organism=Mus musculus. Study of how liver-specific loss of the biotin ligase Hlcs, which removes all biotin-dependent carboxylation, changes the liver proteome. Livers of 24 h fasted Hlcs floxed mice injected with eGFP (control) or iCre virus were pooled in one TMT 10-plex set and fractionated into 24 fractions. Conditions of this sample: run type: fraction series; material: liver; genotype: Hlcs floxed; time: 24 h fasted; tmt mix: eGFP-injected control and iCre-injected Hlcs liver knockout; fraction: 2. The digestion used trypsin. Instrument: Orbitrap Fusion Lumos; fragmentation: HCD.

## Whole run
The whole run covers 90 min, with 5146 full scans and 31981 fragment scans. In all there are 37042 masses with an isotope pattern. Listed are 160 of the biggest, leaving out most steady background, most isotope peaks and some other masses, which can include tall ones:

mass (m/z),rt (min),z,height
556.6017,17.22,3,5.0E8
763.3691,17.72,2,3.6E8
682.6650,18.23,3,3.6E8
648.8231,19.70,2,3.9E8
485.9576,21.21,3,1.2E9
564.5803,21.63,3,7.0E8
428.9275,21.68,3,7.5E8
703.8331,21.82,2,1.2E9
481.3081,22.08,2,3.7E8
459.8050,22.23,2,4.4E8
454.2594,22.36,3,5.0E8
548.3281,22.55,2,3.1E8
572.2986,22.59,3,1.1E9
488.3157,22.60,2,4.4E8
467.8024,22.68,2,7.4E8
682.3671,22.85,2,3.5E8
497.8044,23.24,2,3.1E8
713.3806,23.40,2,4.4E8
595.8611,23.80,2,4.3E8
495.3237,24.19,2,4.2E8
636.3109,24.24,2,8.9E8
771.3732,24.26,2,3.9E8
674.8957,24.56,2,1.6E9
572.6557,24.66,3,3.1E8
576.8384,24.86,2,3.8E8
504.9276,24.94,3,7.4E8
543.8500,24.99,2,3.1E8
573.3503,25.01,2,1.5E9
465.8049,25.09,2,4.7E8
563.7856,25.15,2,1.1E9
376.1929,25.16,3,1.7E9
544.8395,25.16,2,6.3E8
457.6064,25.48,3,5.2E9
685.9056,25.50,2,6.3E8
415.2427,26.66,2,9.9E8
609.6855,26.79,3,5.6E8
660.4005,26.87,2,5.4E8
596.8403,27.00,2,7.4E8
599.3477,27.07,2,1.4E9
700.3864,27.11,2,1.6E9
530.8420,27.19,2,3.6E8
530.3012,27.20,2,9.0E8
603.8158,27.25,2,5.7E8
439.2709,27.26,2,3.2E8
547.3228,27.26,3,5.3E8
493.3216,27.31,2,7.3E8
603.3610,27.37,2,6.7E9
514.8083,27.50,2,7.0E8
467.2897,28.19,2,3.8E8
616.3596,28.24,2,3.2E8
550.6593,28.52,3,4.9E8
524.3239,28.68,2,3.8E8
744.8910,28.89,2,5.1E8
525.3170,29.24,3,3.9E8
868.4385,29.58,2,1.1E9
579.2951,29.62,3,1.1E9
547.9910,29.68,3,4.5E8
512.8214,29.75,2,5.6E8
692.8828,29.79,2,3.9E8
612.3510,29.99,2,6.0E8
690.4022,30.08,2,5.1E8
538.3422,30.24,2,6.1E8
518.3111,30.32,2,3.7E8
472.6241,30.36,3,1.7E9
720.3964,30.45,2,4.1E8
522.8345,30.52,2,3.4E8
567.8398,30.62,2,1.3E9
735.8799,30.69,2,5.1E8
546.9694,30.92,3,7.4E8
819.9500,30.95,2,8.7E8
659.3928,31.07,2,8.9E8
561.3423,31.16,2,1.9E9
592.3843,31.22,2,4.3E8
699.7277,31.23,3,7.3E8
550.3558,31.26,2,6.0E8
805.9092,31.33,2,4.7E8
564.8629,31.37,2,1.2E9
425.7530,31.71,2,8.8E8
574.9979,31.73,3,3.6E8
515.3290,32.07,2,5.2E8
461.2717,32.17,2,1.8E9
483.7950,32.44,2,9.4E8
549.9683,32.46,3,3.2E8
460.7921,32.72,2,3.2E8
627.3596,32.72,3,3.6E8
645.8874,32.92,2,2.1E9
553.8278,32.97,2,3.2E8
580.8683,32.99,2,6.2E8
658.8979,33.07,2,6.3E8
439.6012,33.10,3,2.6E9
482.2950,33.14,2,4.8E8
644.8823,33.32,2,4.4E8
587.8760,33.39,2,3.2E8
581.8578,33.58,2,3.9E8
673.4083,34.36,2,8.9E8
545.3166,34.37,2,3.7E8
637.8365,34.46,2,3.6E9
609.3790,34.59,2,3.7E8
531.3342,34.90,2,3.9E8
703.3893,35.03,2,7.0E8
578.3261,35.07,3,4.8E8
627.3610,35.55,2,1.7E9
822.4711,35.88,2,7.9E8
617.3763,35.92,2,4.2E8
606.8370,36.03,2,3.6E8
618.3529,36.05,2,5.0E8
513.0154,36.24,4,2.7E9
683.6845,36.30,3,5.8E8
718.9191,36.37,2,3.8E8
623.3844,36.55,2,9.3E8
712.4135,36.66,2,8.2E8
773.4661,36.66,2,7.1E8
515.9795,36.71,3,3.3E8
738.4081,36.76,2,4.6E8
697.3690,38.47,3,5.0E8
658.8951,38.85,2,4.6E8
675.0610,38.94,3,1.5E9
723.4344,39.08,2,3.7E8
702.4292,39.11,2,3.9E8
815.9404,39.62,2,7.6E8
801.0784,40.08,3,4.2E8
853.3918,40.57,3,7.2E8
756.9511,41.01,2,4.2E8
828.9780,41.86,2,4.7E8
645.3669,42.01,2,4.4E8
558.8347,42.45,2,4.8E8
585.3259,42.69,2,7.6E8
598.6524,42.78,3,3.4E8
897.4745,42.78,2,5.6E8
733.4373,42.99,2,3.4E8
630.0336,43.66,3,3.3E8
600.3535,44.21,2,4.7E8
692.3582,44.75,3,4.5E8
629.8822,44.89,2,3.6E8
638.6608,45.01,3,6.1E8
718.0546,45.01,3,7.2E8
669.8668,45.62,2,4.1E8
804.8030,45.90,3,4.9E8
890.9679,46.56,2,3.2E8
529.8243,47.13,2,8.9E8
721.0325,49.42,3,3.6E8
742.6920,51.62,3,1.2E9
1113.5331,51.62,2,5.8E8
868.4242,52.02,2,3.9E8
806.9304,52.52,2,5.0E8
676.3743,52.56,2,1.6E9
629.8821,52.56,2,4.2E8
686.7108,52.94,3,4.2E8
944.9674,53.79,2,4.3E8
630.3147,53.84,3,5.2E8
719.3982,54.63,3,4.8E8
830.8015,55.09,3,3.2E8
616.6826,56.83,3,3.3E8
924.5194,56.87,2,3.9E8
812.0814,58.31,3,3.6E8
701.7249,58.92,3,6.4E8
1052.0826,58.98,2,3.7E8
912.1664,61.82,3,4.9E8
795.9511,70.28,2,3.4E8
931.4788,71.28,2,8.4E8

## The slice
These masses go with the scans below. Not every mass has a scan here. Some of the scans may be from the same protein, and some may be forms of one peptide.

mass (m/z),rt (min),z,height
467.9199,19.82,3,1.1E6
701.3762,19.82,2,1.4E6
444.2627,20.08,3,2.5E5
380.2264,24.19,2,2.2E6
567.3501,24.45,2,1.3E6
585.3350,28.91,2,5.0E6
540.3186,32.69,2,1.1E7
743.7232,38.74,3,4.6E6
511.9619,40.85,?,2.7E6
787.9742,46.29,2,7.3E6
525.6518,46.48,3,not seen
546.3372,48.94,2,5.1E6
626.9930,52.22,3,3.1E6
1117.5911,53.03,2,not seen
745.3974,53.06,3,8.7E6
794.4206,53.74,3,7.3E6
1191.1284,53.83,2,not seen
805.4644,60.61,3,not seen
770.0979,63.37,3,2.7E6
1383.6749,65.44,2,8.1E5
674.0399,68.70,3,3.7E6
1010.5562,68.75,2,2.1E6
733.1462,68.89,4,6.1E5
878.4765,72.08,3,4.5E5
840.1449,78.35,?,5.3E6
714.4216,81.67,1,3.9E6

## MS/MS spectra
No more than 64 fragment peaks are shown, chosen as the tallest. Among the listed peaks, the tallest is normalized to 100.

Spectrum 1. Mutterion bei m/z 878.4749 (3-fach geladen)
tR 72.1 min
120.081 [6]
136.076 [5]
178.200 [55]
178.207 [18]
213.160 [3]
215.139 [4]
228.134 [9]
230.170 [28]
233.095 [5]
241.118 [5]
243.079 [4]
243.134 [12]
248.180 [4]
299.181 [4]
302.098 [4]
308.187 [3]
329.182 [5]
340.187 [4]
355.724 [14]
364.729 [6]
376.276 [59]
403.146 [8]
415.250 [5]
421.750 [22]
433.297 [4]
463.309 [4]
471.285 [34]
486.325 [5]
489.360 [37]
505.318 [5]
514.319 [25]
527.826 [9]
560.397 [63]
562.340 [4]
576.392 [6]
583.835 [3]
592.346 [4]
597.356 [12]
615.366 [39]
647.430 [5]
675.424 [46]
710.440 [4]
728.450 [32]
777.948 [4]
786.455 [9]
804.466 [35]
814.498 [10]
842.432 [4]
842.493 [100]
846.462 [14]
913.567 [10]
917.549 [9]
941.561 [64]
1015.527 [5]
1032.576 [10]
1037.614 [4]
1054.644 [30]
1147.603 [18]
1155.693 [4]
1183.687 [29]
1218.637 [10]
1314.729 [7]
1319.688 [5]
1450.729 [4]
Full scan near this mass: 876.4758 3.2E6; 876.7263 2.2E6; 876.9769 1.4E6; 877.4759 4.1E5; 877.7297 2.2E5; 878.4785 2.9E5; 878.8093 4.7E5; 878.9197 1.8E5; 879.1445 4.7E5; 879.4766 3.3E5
Call: [+229.1629]-GAGVTLNVLEMTADDLEN[+0.9840]ALK[+229.1629] (confidence 0.99)
Annotation: 213.160: internal VL, 215.139: internal TL, 228.134: internal LN, 230.170: tag ion, 233.095: internal MT, 243.134: internal LE, 302.098: internal ADD, 329.182: internal TLN, 376.276: y_1, 403.146: internal TADD, 415.250: b_3, 486.325: a_4, 489.360: y_2, 514.319: b_4, 560.397: y_3, 597.356: b_5-H2O, 615.366: b_5, 675.424: y_4, 710.440: b_6-H2O, 728.450: b_6, 786.455: y_5-H2O, 804.466: y_5, 814.498: a_7, 842.493: b_7, 913.567: a_8, 917.549: y_6, 941.561: b_8, 1032.576: y_7, 1037.614: b_9-NH3, 1054.644: b_9, 1147.603: y_8, 1155.693: a_10, 1183.687: b_10, 1218.637: y_9, 1314.729: b_11, 1319.688: y_10, 1450.729: y_11

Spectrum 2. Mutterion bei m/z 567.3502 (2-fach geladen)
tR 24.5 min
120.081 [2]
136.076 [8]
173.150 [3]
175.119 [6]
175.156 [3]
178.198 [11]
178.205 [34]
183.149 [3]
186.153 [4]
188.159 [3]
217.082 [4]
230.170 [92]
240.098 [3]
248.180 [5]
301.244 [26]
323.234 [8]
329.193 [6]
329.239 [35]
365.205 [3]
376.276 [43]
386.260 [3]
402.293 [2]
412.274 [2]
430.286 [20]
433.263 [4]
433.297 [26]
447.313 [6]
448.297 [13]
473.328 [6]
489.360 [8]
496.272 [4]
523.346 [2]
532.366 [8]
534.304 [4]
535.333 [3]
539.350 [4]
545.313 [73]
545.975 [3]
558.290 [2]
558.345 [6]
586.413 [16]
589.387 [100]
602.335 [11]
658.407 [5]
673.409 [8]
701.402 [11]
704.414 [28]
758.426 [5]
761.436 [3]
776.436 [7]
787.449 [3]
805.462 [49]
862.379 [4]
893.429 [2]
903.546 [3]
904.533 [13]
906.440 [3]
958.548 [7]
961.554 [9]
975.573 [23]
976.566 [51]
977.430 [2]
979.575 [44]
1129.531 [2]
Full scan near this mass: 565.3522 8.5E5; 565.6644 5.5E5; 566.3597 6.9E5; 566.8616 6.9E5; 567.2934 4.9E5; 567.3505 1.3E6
Call: [+229.1629]-VTN[+0.9840]GVGK[+229.1629] (confidence 0.99)
Annotation: 217.082: internal TN[+0.9840], 230.170: tag ion, 301.244: a_1, 329.239: b_1, 376.276: y_1, 402.293: a_2, 412.274: b_2-H2O, 430.286: b_2, 433.297: y_2, 532.366: y_3, 545.313: b_3, 558.345: precursor-H2O 2+, 589.387: y_4, 602.335: b_4, 673.409: a_5, 701.402: b_5, 704.414: y_5, 758.426: b_6, 787.449: y_6-H2O, 805.462: y_6

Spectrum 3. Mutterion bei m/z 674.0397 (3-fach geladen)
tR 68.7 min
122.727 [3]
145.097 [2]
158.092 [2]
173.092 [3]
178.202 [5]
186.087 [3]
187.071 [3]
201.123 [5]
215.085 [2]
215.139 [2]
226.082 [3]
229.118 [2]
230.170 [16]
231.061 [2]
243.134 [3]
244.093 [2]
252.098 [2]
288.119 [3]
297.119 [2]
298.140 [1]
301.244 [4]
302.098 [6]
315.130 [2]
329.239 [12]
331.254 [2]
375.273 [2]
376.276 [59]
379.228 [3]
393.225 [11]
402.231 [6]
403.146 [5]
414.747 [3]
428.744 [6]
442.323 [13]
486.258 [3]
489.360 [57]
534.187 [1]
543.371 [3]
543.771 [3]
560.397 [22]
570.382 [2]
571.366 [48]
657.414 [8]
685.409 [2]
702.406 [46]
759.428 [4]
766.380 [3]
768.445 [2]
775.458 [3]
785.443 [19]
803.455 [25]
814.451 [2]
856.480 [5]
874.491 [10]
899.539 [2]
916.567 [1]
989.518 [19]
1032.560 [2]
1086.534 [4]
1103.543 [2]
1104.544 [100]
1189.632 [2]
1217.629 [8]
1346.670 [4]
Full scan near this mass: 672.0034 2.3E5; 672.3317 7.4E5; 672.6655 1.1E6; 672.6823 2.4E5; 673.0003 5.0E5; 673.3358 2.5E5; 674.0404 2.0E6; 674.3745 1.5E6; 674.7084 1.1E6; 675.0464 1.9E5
Against scan 1, this peptide measures about 613.31 Da lighter. Shared peaks include that scan's y_1, y_2 and y_3.
Call: [+229.1629]-VLEMTADDLENALK[+229.1629] (confidence 0.99)
Annotation: 145.097: internal TA-CO, 158.092: internal NA-CO, 173.092: internal TA, 186.087: internal NA, 187.071: internal AD, 201.123: internal DL-CO, 215.139: internal LE-CO, 226.082: internal EN-H2O, 229.118: internal DL, 230.170: tag ion, 231.061: internal DD, 243.134: internal LE, 244.093: internal EN, 288.119: internal TAD, 297.119: internal ENA-H2O, 301.244: a_1, 302.098: internal ADD, 315.130: internal ENA, 329.239: b_1, 376.276: y_1, 403.146: internal TADD, 442.323: b_2, 489.360: y_2, 543.371: a_3, 560.397: y_3, 571.366: b_3, 657.414: y_4-NH3, 702.406: b_4, 775.458: a_5, 785.443: b_5-H2O, 803.455: b_5, 856.480: b_6-H2O, 874.491: b_6, 899.539: y_6-NH3, 916.567: y_6, 989.518: b_7, 1086.534: b_8-H2O, 1104.544: b_8, 1189.632: a_9, 1217.629: b_9, 1346.670: b_10

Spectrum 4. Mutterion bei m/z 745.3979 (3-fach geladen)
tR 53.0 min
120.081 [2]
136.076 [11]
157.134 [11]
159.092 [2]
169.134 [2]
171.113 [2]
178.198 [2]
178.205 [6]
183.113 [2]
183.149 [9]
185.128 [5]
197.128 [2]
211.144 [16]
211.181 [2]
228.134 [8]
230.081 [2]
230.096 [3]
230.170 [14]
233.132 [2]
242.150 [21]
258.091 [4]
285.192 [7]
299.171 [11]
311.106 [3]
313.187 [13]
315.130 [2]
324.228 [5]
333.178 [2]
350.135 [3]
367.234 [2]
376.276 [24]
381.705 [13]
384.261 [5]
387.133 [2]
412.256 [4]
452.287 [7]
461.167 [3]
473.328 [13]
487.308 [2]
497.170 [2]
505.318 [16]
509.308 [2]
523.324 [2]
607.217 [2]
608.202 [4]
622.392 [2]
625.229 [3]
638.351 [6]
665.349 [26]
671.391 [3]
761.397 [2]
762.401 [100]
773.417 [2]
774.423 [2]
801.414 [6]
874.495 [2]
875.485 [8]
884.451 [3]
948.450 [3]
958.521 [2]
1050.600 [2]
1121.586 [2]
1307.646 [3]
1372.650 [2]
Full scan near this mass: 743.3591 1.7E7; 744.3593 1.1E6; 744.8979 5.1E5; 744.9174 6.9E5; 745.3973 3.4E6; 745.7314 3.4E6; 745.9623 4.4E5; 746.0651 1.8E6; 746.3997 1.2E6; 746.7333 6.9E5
Call: AIGAVPLIQGEYM[+15.9949]IPC[+57.0215]EK[+229.1629] (confidence 0.99)
Annotation: 136.076: immonium Y, 157.134: a_2, 169.134: internal VP-CO, 171.113: internal IG, 183.149: internal PL-CO, 185.128: b_2, 197.128: internal VP, 211.144: internal PL, 228.134: internal GAV, 230.096: internal PC[+57.0215]-CO, 230.170: tag ion, 242.150: b_3, 258.091: internal PC[+57.0215], 285.192: a_4, 299.171: internal IQG, 311.106: internal YM[+15.9949], 313.187: b_4, 315.130: internal QGE, 324.228: internal PLI, 333.178: y_3 2+, 350.135: internal GEY, 376.276: y_1, 381.705: y_4 2+, 384.261: a_5, 387.133: internal PC[+57.0215]E, 412.256: b_5, 452.287: internal PLIQ, 487.308: y_2-H2O, 497.170: internal GEYM[+15.9949], 505.318: y_2, 509.308: b_6, 622.392: b_7, 638.351: internal PLIQGE, 665.349: y_3, 762.401: y_4, 875.485: y_5, 958.521: y_6-CH4SO, 1121.586: y_7-CH4SO, 1307.646: y_9-CH4SO

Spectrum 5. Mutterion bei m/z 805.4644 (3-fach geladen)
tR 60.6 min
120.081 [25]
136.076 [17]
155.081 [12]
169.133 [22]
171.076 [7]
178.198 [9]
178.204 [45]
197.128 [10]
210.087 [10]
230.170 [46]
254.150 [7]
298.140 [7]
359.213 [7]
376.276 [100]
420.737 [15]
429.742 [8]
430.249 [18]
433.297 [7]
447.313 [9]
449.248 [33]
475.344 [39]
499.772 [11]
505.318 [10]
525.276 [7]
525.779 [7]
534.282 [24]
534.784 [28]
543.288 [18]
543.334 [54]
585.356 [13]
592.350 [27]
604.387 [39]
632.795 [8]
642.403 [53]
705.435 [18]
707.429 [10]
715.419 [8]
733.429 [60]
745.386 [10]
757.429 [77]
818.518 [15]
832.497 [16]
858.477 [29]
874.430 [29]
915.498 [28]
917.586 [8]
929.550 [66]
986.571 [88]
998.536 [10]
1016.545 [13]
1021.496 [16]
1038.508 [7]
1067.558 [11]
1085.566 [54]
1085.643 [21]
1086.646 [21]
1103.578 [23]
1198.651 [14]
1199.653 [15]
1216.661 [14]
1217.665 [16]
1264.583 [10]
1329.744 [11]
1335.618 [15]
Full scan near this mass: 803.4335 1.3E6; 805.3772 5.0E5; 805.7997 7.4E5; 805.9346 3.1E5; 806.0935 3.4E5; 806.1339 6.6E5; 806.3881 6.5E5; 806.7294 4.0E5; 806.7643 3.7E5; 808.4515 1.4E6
Call: [+229.1629]-EAIVDTGTSLLVGPVEEVK[+229.1629] (confidence 0.99)
Annotation: 155.081: internal GP, 169.133: internal PV-CO, 197.128: internal PV, 230.170: tag ion, 254.150: internal VGP, 359.213: b_1, 376.276: y_1, 430.249: b_2, 475.344: y_2, 543.334: b_3, 604.387: y_3, 642.403: b_4, 715.419: y_4-H2O, 733.429: y_4, 757.429: b_5, 832.497: y_5, 858.477: b_6, 915.498: b_7, 929.550: y_6, 986.571: y_7, 998.536: b_8-H2O, 1016.545: b_8, 1085.566: b_9-H2O, 1085.643: y_8, 1086.646: y_8 13C, 1103.578: b_9, 1198.651: b_10-H2O, 1199.653: b_10-H2O 13C, 1216.661: b_10, 1217.665: b_10 13C, 1329.744: b_11

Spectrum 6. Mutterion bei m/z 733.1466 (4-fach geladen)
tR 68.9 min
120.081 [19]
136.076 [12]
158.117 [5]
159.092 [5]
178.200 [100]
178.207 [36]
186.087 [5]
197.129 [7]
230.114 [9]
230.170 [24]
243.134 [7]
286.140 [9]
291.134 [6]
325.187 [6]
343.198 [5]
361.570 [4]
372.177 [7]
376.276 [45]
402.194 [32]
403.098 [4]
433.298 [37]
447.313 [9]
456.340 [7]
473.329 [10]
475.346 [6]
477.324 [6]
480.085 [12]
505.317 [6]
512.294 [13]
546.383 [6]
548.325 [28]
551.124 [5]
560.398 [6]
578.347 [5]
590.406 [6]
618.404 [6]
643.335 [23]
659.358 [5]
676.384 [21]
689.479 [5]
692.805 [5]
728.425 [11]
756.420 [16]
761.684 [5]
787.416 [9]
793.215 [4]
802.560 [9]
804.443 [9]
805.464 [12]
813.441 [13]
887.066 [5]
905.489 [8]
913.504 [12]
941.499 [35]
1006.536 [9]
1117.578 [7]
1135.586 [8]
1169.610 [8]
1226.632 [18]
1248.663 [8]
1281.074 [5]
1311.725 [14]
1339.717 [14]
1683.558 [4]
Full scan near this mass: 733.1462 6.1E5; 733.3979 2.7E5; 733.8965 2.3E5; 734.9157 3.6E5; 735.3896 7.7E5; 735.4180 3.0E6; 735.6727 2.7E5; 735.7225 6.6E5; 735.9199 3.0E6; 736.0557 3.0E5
Call: RVQQMIGQIDGLITQLETTQQDGK[+229.1629] (confidence 0.99)
Annotation: 120.081: b_2-NH3 2+, 186.087: internal GQ, 230.114: internal TQ, 230.170: tag ion, 243.134: internal LE, 286.140: internal IDG, 325.187: internal ITQ-H2O, 343.198: internal ITQ, 376.276: y_1, 433.298: y_2, 512.294: b_4, 548.325: y_3, 643.335: b_5, 659.358: y_4-NH3, 676.384: y_4, 728.425: a_6, 756.420: b_6, 787.416: y_5-NH3, 804.443: y_5, 813.441: b_7, 905.489: y_6, 913.504: a_8, 941.499: b_8, 1006.536: y_7, 1117.578: y_8-H2O, 1135.586: y_8, 1169.610: b_10, 1226.632: b_11, 1248.663: y_9, 1311.725: a_12, 1339.717: b_12

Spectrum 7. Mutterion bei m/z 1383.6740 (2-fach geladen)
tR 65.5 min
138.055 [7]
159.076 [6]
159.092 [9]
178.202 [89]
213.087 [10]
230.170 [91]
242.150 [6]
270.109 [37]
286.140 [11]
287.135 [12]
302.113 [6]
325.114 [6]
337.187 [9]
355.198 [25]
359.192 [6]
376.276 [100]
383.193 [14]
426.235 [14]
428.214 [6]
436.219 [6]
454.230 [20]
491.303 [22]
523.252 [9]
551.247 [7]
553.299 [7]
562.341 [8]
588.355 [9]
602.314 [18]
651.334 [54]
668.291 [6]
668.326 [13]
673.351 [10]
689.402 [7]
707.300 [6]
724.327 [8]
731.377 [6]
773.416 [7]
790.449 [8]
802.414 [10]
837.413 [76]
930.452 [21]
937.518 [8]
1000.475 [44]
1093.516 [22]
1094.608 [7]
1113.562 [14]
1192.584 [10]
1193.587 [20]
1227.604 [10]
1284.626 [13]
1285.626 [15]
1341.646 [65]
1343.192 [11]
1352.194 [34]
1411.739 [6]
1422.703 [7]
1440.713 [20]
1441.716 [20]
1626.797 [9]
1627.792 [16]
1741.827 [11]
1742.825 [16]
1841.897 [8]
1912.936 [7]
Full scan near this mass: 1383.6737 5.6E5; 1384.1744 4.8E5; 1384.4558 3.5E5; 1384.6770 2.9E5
Call: no confident match
Several fragments fit a peptide of similar m/z: [+229.1629]-WGEAGAEYVVESTGVFTTM[+15.9949]EK[+229.1629] [z=2] - 376.276: y_1, 602.314: b_3, 673.351: b_4, 930.452: b_7, 1093.516: b_8, 1192.584: b_9

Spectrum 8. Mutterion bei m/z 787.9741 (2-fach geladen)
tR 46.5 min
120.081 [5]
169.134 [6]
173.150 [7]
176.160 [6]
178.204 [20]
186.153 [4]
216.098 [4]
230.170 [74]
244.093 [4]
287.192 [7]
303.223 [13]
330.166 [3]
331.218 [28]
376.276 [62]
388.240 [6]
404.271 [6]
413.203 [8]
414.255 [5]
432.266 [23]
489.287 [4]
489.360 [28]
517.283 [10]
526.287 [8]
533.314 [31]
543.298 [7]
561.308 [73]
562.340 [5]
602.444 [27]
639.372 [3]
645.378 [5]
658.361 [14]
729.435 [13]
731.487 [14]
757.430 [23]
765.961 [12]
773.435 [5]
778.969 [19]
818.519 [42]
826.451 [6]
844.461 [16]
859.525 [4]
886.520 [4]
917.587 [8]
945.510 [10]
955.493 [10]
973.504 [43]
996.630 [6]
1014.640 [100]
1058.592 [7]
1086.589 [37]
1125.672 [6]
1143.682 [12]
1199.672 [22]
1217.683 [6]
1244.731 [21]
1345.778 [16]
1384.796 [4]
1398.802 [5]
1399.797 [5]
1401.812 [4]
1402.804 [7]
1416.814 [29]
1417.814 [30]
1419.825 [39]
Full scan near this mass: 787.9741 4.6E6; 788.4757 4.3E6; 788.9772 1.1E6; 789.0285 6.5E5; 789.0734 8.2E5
Call: [+229.1629]-TTEPVSELLK[+229.1629] (confidence 0.99)
Annotation: 230.170: tag ion, 303.223: a_1, 330.166: internal SEL, 331.218: b_1, 376.276: y_1, 404.271: a_2, 413.203: internal EPVS, 414.255: b_2-H2O, 432.266: b_2, 489.360: y_2, 526.287: internal PVSEL, 533.314: a_3, 543.298: b_3-H2O, 561.308: b_3, 602.444: y_3, 639.372: internal PVSELL, 658.361: b_4, 729.435: a_5, 731.487: y_4, 757.430: b_5, 778.969: precursor-H2O 2+, 818.519: y_5, 826.451: b_6-H2O, 844.461: b_6, 917.587: y_6, 945.510: a_7, 955.493: b_7-H2O, 973.504: b_7, 996.630: y_7-H2O, 1014.640: y_7, 1058.592: a_8, 1086.589: b_8, 1125.672: y_8-H2O, 1143.682: y_8, 1199.672: b_9, 1244.731: y_9

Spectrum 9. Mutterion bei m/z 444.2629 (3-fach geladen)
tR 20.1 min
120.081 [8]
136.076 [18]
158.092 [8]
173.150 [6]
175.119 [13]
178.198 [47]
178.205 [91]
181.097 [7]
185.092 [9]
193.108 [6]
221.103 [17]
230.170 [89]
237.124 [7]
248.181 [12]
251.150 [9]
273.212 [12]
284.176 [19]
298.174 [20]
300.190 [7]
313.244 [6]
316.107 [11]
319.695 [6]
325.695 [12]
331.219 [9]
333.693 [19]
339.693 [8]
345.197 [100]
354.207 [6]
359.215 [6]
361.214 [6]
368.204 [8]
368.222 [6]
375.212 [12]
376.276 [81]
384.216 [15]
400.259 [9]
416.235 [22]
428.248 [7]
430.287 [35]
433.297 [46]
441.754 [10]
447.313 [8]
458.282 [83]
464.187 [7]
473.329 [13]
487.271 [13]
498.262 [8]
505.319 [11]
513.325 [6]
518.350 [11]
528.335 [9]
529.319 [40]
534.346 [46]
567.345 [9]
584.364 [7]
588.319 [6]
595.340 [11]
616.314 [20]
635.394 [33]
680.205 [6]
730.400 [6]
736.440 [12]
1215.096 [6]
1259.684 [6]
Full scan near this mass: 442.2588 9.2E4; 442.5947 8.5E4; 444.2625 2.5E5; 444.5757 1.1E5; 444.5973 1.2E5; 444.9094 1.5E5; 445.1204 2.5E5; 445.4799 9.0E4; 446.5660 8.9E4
Call: [+229.1629]-DIHTTTGK[+229.1629] (confidence 0.99)
Annotation: 230.170: tag ion, 251.150: internal IH, 298.174: b_3 2+, 339.693: b_4-H2O 2+, 345.197: b_1, 376.276: y_1, 428.248: y_6-H2O 2+, 430.287: a_2, 433.297: y_2, 458.282: b_2, 534.346: y_3, 567.345: a_3, 595.340: b_3, 635.394: y_4, 736.440: y_5

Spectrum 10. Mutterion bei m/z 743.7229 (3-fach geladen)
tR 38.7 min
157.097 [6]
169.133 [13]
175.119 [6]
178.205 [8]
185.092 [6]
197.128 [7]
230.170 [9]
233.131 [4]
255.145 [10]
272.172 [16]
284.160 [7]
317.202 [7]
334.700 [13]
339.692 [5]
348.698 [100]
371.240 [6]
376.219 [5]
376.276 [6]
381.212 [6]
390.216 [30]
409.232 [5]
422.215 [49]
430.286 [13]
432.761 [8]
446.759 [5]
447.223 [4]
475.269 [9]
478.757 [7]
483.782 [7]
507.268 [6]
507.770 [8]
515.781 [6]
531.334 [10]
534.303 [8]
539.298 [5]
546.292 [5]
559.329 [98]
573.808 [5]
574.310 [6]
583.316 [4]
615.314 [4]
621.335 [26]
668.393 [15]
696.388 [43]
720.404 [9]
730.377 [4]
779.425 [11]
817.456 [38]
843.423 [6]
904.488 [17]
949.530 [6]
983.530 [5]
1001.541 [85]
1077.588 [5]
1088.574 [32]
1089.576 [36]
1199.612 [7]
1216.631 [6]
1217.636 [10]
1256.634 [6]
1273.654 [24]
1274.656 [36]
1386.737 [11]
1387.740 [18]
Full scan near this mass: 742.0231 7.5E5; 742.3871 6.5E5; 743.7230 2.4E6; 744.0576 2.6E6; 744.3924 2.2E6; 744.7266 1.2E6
Call: [+229.1629]-SLEHM[+15.9949]LGQSPSPVSYVPR (confidence 0.99)
Annotation: 157.097: internal SP-CO, 169.133: internal PV-CO, 175.119: y_1, 185.092: internal SP, 197.128: internal PV, 230.170: tag ion, 255.145: y_2-NH3, 272.172: y_2, 284.160: internal SPV, 317.202: b_1, 339.692: b_4-H2O 2+, 348.698: b_4 2+, 371.240: y_3, 381.212: internal PSPV, 409.232: y_7 2+, 422.215: b_5 2+, 430.286: b_2, 447.223: internal PVSY, 478.757: b_6 2+, 507.268: b_7 2+, 507.770: b_7 2+ 13C, 531.334: a_3, 534.303: y_4, 546.292: internal PVSYV, 559.329: b_3, 621.335: y_5, 668.393: a_4, 696.388: b_4, 720.404: y_6, 779.425: b_5-CH4SO, 817.456: y_7, 843.423: b_5, 904.488: y_8, 949.530: b_7-CH4SO, 983.530: y_9-H2O, 1001.541: y_9, 1077.588: b_8-CH4SO, 1088.574: y_10, 1089.576: y_10 13C, 1199.612: y_11-NH3, 1216.631: y_11, 1256.634: y_12-NH3, 1273.654: y_12, 1274.656: y_12 13C, 1386.737: y_13, 1387.740: y_13 13C

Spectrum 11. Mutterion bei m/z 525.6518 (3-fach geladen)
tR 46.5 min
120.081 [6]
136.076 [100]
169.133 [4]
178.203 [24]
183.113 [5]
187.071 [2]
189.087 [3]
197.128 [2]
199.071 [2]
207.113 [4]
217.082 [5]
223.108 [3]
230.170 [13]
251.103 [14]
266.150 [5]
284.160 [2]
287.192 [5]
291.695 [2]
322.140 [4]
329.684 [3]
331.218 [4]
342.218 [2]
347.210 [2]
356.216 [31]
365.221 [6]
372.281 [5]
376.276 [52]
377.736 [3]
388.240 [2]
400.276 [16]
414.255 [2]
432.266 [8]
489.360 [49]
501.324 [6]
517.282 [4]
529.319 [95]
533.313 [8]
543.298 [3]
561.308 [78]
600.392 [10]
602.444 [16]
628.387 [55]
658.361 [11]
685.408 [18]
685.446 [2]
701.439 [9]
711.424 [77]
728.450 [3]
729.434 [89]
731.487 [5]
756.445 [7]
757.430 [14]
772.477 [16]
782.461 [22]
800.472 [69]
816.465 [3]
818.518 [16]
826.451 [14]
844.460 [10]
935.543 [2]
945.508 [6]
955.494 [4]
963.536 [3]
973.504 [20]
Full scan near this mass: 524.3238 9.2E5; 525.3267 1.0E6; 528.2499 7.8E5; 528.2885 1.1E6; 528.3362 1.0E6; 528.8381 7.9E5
The same neutral mass as scan 8, at another charge and at about the same time. Shared peaks include that scan's b_5, b_6, b_7, y_1, y_2, y_3, y_4 and y_5.
Call: [+229.1629]-TTEPVSELLK[+229.1629] (confidence 0.99)
Annotation: 230.170: tag ion, 266.150: internal PVS-H2O, 284.160: internal PVS, 331.218: b_1, 356.216: internal ELL, 376.276: y_1, 414.255: b_2-H2O, 432.266: b_2, 489.360: y_2, 533.313: a_3, 543.298: b_3-H2O, 561.308: b_3, 602.444: y_3, 658.361: b_4, 729.434: a_5, 731.487: y_4, 757.430: b_5, 816.465: a_6, 818.518: y_5, 826.451: b_6-H2O, 844.460: b_6, 945.508: a_7, 955.494: b_7-H2O, 973.504: b_7

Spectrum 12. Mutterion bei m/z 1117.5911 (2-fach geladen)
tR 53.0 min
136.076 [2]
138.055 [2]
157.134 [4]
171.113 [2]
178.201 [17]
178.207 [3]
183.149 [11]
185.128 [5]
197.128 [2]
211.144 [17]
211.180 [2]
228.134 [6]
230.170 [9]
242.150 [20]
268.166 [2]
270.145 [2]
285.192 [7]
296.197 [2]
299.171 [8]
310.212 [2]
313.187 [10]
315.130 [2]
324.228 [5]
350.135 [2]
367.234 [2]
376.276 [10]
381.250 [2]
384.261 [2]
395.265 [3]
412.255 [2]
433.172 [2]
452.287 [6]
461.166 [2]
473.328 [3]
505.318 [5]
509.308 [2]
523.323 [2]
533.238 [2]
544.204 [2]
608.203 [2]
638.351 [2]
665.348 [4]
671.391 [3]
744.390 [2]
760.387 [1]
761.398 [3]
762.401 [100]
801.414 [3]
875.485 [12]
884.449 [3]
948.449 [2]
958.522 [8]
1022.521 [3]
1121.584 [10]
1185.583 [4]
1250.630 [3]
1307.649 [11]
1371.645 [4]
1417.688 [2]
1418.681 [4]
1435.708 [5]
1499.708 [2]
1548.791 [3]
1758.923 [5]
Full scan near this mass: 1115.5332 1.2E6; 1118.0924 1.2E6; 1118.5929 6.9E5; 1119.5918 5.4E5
The same neutral mass as scan 4, in a different charge state and at about the same time. Shared peaks include scan 4's b_4, b_5, b_6, y_1, y_2, y_3, y_4 and y_5.
Call: AIGAVPLIQGEYM[+15.9949]IPC[+57.0215]EK[+229.1629] (confidence 0.99)
Annotation: 136.076: immonium Y, 157.134: a_2, 171.113: internal IG, 183.149: internal PL-CO, 185.128: b_2, 197.128: internal VP, 211.144: internal PL, 228.134: internal GAV, 230.170: tag ion, 242.150: b_3, 268.166: internal AVP, 285.192: a_4, 299.171: internal IQG, 310.212: internal VPL, 313.187: b_4, 315.130: internal QGE, 324.228: internal PLI, 350.135: internal GEY, 376.276: y_1, 381.250: internal AVPL, 384.261: a_5, 412.255: b_5, 452.287: internal PLIQ, 505.318: y_2, 509.308: b_6, 638.351: internal PLIQGE, 665.348: y_3, 744.390: y_4-H2O, 762.401: y_4, 875.485: y_5, 958.522: y_6-CH4SO, 1022.521: y_6, 1121.584: y_7-CH4SO, 1185.583: y_7, 1250.630: y_8-CH4SO, 1307.649: y_9-CH4SO, 1371.645: y_9, 1435.708: y_10-CH4SO, 1499.708: y_10, 1548.791: y_11-CH4SO, 1758.923: y_13-CH4SO

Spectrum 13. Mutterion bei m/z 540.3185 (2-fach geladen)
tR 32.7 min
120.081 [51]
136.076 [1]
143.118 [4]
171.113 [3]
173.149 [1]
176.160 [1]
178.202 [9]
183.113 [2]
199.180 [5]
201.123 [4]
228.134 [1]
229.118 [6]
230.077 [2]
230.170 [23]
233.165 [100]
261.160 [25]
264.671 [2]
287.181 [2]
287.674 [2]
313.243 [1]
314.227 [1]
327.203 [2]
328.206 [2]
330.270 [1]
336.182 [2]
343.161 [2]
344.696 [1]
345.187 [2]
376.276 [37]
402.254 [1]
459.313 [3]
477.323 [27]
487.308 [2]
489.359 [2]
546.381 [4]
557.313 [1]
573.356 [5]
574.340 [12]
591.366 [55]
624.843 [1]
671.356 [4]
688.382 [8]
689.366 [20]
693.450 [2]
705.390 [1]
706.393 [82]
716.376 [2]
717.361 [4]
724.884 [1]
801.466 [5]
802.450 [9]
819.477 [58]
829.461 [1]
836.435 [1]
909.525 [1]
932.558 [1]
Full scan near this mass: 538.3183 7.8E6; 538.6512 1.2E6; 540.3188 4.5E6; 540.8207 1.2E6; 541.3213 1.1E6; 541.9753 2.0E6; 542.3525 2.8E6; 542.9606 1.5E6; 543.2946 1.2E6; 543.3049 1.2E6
Call: FIIDNTK[+229.1629] (confidence 0.99)
Annotation: 120.081: immonium F, 201.123: internal ID-CO, 229.118: internal ID, 230.077: internal DN, 230.170: tag ion, 233.165: a_2, 261.160: b_2, 343.161: internal IDN, 344.696: y_4-H2O 2+, 345.187: y_4-NH3 2+, 376.276: y_1, 459.313: y_2-H2O, 477.323: y_2, 573.356: y_3-H2O, 574.340: y_3-NH3, 591.366: y_3, 688.382: y_4-H2O, 689.366: y_4-NH3, 706.393: y_4, 801.466: y_5-H2O, 802.450: y_5-NH3, 819.477: y_5, 932.558: y_6

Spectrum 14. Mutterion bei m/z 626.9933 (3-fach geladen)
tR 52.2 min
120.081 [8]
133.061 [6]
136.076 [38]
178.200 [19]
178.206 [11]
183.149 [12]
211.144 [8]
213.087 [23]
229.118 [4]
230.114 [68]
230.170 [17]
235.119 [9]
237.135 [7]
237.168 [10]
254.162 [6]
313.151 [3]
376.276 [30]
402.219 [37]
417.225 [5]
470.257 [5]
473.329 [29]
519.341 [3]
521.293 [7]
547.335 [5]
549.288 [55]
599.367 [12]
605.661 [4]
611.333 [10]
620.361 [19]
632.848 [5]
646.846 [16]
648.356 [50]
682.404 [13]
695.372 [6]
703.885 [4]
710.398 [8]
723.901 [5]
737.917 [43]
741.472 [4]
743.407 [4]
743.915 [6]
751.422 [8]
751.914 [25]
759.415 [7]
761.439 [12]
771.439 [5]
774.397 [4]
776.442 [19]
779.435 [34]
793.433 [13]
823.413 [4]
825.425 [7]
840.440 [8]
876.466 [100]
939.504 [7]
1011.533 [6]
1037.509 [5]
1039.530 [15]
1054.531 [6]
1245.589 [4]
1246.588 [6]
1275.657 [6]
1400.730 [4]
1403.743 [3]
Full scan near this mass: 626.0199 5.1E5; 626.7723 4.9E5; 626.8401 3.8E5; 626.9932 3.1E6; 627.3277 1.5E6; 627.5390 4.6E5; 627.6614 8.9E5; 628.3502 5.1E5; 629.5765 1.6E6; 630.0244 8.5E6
Call: [+229.1629]-GDFVLDYPRPIM[+15.9949]PN (confidence 0.99)
Annotation: 120.081: immonium F, 133.061: y_1, 136.076: immonium Y, 183.149: internal PI-CO, 211.144: internal PI, 213.087: y_2-NH3, 229.118: internal LD, 230.114: y_2, 230.170: tag ion, 254.162: internal PR, 313.151: y_3-CH4SO, 402.219: b_2, 417.225: internal YPR, 521.293: a_3, 549.288: b_3, 605.661: precursor-CH4SO 3+, 611.333: internal PRPIM[+15.9949], 620.361: a_4, 646.846: b_9 2+, 648.356: b_4, 695.372: b_10 2+, 743.407: b_11-NH3 2+, 743.915: b_11-NH3 2+ 13C, 751.914: b_11 2+, 761.439: b_5, 776.442: y_7-CH4SO, 823.413: y_7-NH3, 825.425: b_12 2+, 840.440: y_7, 876.466: b_6, 939.504: y_8-CH4SO, 1011.533: a_7, 1039.530: b_7, 1054.531: y_9-CH4SO, 1275.657: b_9-NH3

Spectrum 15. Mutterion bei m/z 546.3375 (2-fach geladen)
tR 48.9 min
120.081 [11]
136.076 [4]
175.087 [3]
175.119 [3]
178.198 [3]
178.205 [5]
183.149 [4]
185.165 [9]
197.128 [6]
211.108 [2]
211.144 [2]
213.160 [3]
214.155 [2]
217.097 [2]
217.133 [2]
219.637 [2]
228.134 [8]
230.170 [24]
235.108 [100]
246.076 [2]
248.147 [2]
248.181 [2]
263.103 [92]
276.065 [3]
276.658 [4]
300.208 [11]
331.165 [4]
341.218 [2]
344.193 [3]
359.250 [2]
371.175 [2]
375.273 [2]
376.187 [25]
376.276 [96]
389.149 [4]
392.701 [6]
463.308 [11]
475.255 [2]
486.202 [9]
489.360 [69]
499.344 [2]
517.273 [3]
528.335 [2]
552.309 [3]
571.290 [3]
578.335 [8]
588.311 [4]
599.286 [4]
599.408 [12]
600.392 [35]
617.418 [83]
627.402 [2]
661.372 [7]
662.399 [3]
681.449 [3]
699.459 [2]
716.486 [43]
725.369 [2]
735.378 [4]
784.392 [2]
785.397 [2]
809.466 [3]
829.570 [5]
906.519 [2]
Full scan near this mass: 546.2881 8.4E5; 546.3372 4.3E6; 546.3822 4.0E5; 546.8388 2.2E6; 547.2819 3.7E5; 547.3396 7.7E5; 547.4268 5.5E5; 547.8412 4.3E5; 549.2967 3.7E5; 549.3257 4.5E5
Call: DFLVQIK[+229.1629] (confidence 0.98)
Annotation: 120.081: immonium F, 185.165: internal LV-CO, 213.160: internal LV, 228.134: internal VQ, 230.170: tag ion, 235.108: a_2, 263.103: b_2, 341.218: internal LVQ, 359.250: y_1-NH3, 376.187: b_3, 376.276: y_1, 475.255: b_4, 489.360: y_2, 599.408: y_3-H2O, 600.392: y_3-NH3, 617.418: y_3, 699.459: y_4-NH3, 716.486: y_4, 829.570: y_5

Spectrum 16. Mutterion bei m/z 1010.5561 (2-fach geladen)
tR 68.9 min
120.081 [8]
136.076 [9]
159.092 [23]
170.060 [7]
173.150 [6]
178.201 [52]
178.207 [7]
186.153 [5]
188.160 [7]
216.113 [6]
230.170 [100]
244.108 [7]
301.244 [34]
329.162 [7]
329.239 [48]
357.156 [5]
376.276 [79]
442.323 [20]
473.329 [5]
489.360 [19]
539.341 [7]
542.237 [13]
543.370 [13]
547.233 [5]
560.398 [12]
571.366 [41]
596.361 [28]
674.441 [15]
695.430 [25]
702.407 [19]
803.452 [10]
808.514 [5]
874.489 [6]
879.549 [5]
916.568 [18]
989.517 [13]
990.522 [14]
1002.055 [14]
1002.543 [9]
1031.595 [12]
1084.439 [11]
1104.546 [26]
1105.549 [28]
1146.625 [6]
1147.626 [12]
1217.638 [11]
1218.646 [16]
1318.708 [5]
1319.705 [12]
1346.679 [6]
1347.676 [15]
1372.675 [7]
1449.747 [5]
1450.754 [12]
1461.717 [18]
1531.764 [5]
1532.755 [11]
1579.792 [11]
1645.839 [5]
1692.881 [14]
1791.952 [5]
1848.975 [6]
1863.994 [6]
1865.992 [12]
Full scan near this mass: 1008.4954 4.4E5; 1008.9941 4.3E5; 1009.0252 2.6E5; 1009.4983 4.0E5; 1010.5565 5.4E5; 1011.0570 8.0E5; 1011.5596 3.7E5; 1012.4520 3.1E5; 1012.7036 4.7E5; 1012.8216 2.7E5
Same neutral mass as scan 3, at another charge and at about the same time. The peaks in common include that scan's b_7, b_8, b_9, b_10, y_1, y_2, y_3 and y_6.
Call: [+229.1629]-VLEMTADDLENALK[+229.1629] (confidence 0.99)
Annotation: 230.170: tag ion, 301.244: a_1, 329.239: b_1, 376.276: y_1, 442.323: b_2, 489.360: y_2, 543.370: a_3, 560.398: y_3, 571.366: b_3, 674.441: y_4, 702.407: b_4, 803.452: b_5, 874.489: b_6, 916.568: y_6, 989.517: b_7, 990.522: b_7 13C, 1031.595: y_7, 1104.546: b_8, 1105.549: b_8 13C, 1146.625: y_8, 1217.638: b_9, 1218.646: b_9 13C, 1318.708: y_10, 1346.679: b_10, 1449.747: y_11, 1531.764: b_12

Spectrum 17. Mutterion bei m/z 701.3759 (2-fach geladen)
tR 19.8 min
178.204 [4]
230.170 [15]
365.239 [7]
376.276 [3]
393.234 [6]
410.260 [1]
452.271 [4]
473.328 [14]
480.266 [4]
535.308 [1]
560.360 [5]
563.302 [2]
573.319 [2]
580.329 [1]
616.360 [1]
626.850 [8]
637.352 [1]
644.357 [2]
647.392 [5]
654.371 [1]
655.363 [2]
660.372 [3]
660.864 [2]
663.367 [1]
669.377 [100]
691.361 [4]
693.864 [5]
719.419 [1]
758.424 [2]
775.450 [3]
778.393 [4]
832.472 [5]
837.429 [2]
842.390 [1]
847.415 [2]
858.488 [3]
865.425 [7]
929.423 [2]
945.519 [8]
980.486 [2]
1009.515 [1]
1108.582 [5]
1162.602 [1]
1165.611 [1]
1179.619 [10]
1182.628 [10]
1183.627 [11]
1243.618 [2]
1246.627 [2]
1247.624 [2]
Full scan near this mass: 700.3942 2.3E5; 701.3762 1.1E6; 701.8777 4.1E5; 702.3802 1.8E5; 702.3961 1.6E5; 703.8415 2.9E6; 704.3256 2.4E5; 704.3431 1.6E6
Call: [+229.1629]-YSM[+15.9949]QSSPK[+229.1629] (confidence 0.99)
Annotation: 230.170: tag ion, 365.239: a_1, 376.276: y_1, 393.234: b_1, 452.271: a_2, 473.328: y_2, 480.266: b_2, 560.360: y_3, 563.302: b_3-CH4SO, 647.392: y_4, 669.377: precursor-CH4SO 2+, 691.361: b_4-CH4SO, 758.424: y_5-NH3, 775.450: y_5, 778.393: b_5-CH4SO, 842.390: b_5, 858.488: y_6-CH4SO, 865.425: b_6-CH4SO, 929.423: b_6, 945.519: y_7-CH4SO, 1009.515: y_7

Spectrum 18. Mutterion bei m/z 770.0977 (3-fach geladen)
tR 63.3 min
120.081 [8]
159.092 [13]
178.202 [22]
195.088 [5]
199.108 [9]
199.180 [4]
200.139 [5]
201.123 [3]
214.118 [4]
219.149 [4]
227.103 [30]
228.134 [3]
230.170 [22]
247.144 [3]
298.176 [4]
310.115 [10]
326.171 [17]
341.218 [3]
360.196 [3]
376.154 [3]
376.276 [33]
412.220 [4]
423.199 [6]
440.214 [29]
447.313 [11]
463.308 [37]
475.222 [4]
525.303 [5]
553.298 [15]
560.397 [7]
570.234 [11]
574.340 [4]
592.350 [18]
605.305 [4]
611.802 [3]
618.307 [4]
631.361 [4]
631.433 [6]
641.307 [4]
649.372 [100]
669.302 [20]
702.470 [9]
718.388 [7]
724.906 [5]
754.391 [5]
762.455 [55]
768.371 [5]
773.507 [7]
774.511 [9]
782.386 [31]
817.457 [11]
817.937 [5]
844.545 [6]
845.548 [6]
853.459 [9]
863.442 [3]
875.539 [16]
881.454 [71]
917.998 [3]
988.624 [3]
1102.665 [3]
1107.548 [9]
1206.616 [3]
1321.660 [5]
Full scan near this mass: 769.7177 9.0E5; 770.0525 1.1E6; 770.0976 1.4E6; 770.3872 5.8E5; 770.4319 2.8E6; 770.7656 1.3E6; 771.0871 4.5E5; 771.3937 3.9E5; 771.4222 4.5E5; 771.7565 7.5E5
Call: GHDIM[+15.9949]VLVPEVNLLLGESK[+229.1629] (confidence 0.99)
Annotation: 195.088: b_2, 199.108: internal PE-CO, 200.139: internal NL-CO, 214.118: internal VN, 227.103: internal PE, 228.134: internal NL, 230.170: tag ion, 310.115: b_3, 326.171: internal VPE, 341.218: internal NLL, 360.196: internal IM[+15.9949]V, 376.154: internal DIM[+15.9949], 376.276: y_1, 423.199: b_4, 440.214: internal PEVN, 463.308: y_2, 475.222: internal DIM[+15.9949]V, 553.298: internal PEVNL, 570.234: b_5, 574.340: y_3-H2O, 592.350: y_3, 605.305: b_6-CH4SO, 631.361: y_4-H2O, 641.307: a_6, 649.372: y_4, 669.302: b_6, 718.388: b_7-CH4SO, 754.391: a_7, 762.455: y_5, 782.386: b_7, 817.457: b_8-CH4SO, 853.459: a_8, 863.442: b_8-H2O, 875.539: y_6, 881.454: b_8, 988.624: y_7, 1102.665: y_8, 1107.548: b_10, 1206.616: b_11

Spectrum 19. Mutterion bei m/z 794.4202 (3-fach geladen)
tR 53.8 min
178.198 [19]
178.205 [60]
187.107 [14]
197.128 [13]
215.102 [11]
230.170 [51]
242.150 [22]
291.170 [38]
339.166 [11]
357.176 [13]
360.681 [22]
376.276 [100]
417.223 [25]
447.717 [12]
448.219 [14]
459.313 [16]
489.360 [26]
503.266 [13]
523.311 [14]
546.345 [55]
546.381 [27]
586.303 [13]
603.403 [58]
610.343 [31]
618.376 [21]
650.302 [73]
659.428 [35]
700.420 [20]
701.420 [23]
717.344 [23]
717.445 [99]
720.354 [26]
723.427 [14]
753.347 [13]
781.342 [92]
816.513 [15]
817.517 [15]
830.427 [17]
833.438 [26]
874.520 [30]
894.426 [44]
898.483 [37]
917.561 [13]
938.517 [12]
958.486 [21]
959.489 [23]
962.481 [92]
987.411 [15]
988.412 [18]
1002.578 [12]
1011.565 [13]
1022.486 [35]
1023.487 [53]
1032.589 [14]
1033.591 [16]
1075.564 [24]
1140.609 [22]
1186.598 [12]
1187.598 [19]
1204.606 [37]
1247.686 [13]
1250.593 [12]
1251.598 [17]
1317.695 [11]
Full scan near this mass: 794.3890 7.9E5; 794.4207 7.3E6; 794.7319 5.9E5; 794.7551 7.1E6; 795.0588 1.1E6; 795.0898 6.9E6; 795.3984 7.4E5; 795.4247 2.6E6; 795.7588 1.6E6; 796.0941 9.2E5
Call: [+229.1629]-EGSM[+15.9949]MLQIDVDTVNGGLK[+229.1629] (confidence 0.98)
Annotation: 230.170: tag ion, 357.176: internal QID, 376.276: y_1, 489.360: y_2, 503.266: b_3, 546.381: y_3, 586.303: b_4-CH4SO, 603.403: y_4, 650.302: b_4, 700.420: y_5-NH3, 717.344: b_5-CH4SO, 717.445: y_5, 753.347: a_5, 781.342: b_5, 816.513: y_6, 817.517: y_6 13C, 830.427: b_6-CH4SO, 894.426: b_6, 917.561: y_7, 958.486: b_7-CH4SO, 959.489: b_7-CH4SO 13C, 1022.486: b_7, 1032.589: y_8, 1033.591: y_8 13C, 1186.598: b_9-CH4SO, 1250.593: b_9, 1251.598: b_9 13C
Probable second peptide in the scan: [+229.1629]-TM[+15.9949]QNLEIELQSQLSM[+15.9949]K[+229.1629] [z=3] - 523.311: y_2, 610.343: y_3, 720.354: b_4, 723.427: y_4, 833.438: b_5, 938.517: y_6, 962.481: b_6, 1075.564: b_7, 1204.606: b_8, 1317.695: b_9

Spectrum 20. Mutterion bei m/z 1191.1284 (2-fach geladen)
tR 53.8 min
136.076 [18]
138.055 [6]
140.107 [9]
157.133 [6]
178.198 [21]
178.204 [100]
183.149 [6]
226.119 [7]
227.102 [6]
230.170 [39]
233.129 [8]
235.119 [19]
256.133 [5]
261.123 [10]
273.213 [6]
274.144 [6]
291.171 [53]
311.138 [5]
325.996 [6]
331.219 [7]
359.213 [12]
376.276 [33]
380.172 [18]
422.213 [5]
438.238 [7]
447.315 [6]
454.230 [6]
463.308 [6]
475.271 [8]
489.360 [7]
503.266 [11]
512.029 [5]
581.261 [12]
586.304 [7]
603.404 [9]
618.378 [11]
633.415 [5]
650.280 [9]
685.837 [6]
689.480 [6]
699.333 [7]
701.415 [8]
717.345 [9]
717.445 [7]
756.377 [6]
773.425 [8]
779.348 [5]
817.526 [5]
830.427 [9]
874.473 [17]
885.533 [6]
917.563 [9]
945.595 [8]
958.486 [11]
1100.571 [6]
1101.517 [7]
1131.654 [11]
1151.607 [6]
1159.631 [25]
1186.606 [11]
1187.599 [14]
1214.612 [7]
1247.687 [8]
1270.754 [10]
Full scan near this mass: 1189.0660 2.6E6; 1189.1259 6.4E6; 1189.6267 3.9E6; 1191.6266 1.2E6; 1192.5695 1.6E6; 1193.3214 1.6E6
Same neutral mass as scan 19, at another charge and at about the same time. A modification may sit on another residue here, which would move the fragments between the two sites. The peaks in common include that scan's b_3, y_1, y_2, y_4, y_5 and y_7.
Call: [+229.1629]-EGSMM[+15.9949]LQIDVDTVNGGLK[+229.1629] (confidence 0.70); else [+229.1629]-EGSM[+15.9949]MLQIDVDTVNGGLK[+229.1629] (confidence 0.25)
The fragments leave the site open.
Annotation under the best match: 230.170: tag ion, 331.219: a_1, 359.213: b_1, 376.276: y_1, 475.271: a_3, 489.360: y_2, 503.266: b_3, 603.404: y_4, 717.345: b_5-CH4SO, 717.445: y_5, 830.427: b_6-CH4SO, 874.473: y_14 2+, 917.563: y_7, 958.486: b_7-CH4SO, 1131.654: y_9, 1186.606: b_9-CH4SO, 1187.599: b_9-CH4SO 13C

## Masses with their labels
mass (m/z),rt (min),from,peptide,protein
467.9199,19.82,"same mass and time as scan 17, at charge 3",[+229.1629]-YSM[+15.9949]QSSPK[+229.1629],Ctsd
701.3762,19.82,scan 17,[+229.1629]-YSM[+15.9949]QSSPK[+229.1629],Ctsd
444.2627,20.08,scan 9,[+229.1629]-DIHTTTGK[+229.1629],Ptdss1
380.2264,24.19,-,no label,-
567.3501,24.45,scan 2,[+229.1629]-VTN[+0.9840]GVGK[+229.1629],Ptdss1
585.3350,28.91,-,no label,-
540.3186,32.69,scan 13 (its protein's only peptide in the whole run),FIIDNTK[+229.1629],Plaa (rests on one peptide)
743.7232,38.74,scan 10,[+229.1629]-SLEHM[+15.9949]LGQSPSPVSYVPR,Ugt1a6
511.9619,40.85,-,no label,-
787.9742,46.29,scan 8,[+229.1629]-TTEPVSELLK[+229.1629],Ctsd
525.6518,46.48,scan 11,[+229.1629]-TTEPVSELLK[+229.1629],Ctsd
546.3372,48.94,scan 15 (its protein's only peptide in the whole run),DFLVQIK[+229.1629],Xpo1 (rests on one peptide)
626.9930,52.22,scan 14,[+229.1629]-GDFVLDYPRPIM[+15.9949]PN,a variant or close relative of Ugt1a6
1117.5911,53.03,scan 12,AIGAVPLIQGEYM[+15.9949]IPC[+57.0215]EK[+229.1629],Ctsd
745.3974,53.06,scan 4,AIGAVPLIQGEYM[+15.9949]IPC[+57.0215]EK[+229.1629],Ctsd
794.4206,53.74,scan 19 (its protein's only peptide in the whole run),[+229.1629]-EGSM[+15.9949]MLQIDVDTVNGGLK[+229.1629],Selenbp1 (rests on one peptide)
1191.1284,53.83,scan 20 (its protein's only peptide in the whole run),[+229.1629]-EGSMM[+15.9949]LQIDVDTVNGGLK[+229.1629] (site uncertain),Selenbp1 (rests on one peptide)
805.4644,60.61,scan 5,[+229.1629]-EAIVDTGTSLLVGPVEEVK[+229.1629],Ctsd
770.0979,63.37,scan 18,GHDIM[+15.9949]VLVPEVNLLLGESK[+229.1629],Ugt1a6
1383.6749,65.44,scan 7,no label,-
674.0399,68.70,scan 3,[+229.1629]-VLEMTADDLENALK[+229.1629],Ugt1a6 (or a close relative)
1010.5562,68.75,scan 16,[+229.1629]-VLEMTADDLENALK[+229.1629],Ugt1a6 (or a close relative)
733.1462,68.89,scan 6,RVQQMIGQIDGLITQLETTQQDGK[+229.1629],Letm1
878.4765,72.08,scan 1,[+229.1629]-GAGVTLNVLEMTADDLEN[+0.9840]ALK[+229.1629],Ugt1a6 (or a close relative)
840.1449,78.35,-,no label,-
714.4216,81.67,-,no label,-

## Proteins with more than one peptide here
- Scans 1, 3, 10, 14, 16 and 18: 5 peptides of UDP-glucuronosyltransferase 1A6 (Ugt1a6, Q64435) or of its close relatives.
- Scans 2 and 9: 2 peptides of Phosphatidylserine synthase 1 (Ptdss1, Q99LH2). These scans cover residues 252-259 and 466-472 of its 473 residues.
- Scans 4, 5, 8, 11, 12 and 17: 4 peptides of Cathepsin D (Ctsd, P18242). These scans cover residues 55-72, 289-307 and 312-329 of its 410 residues.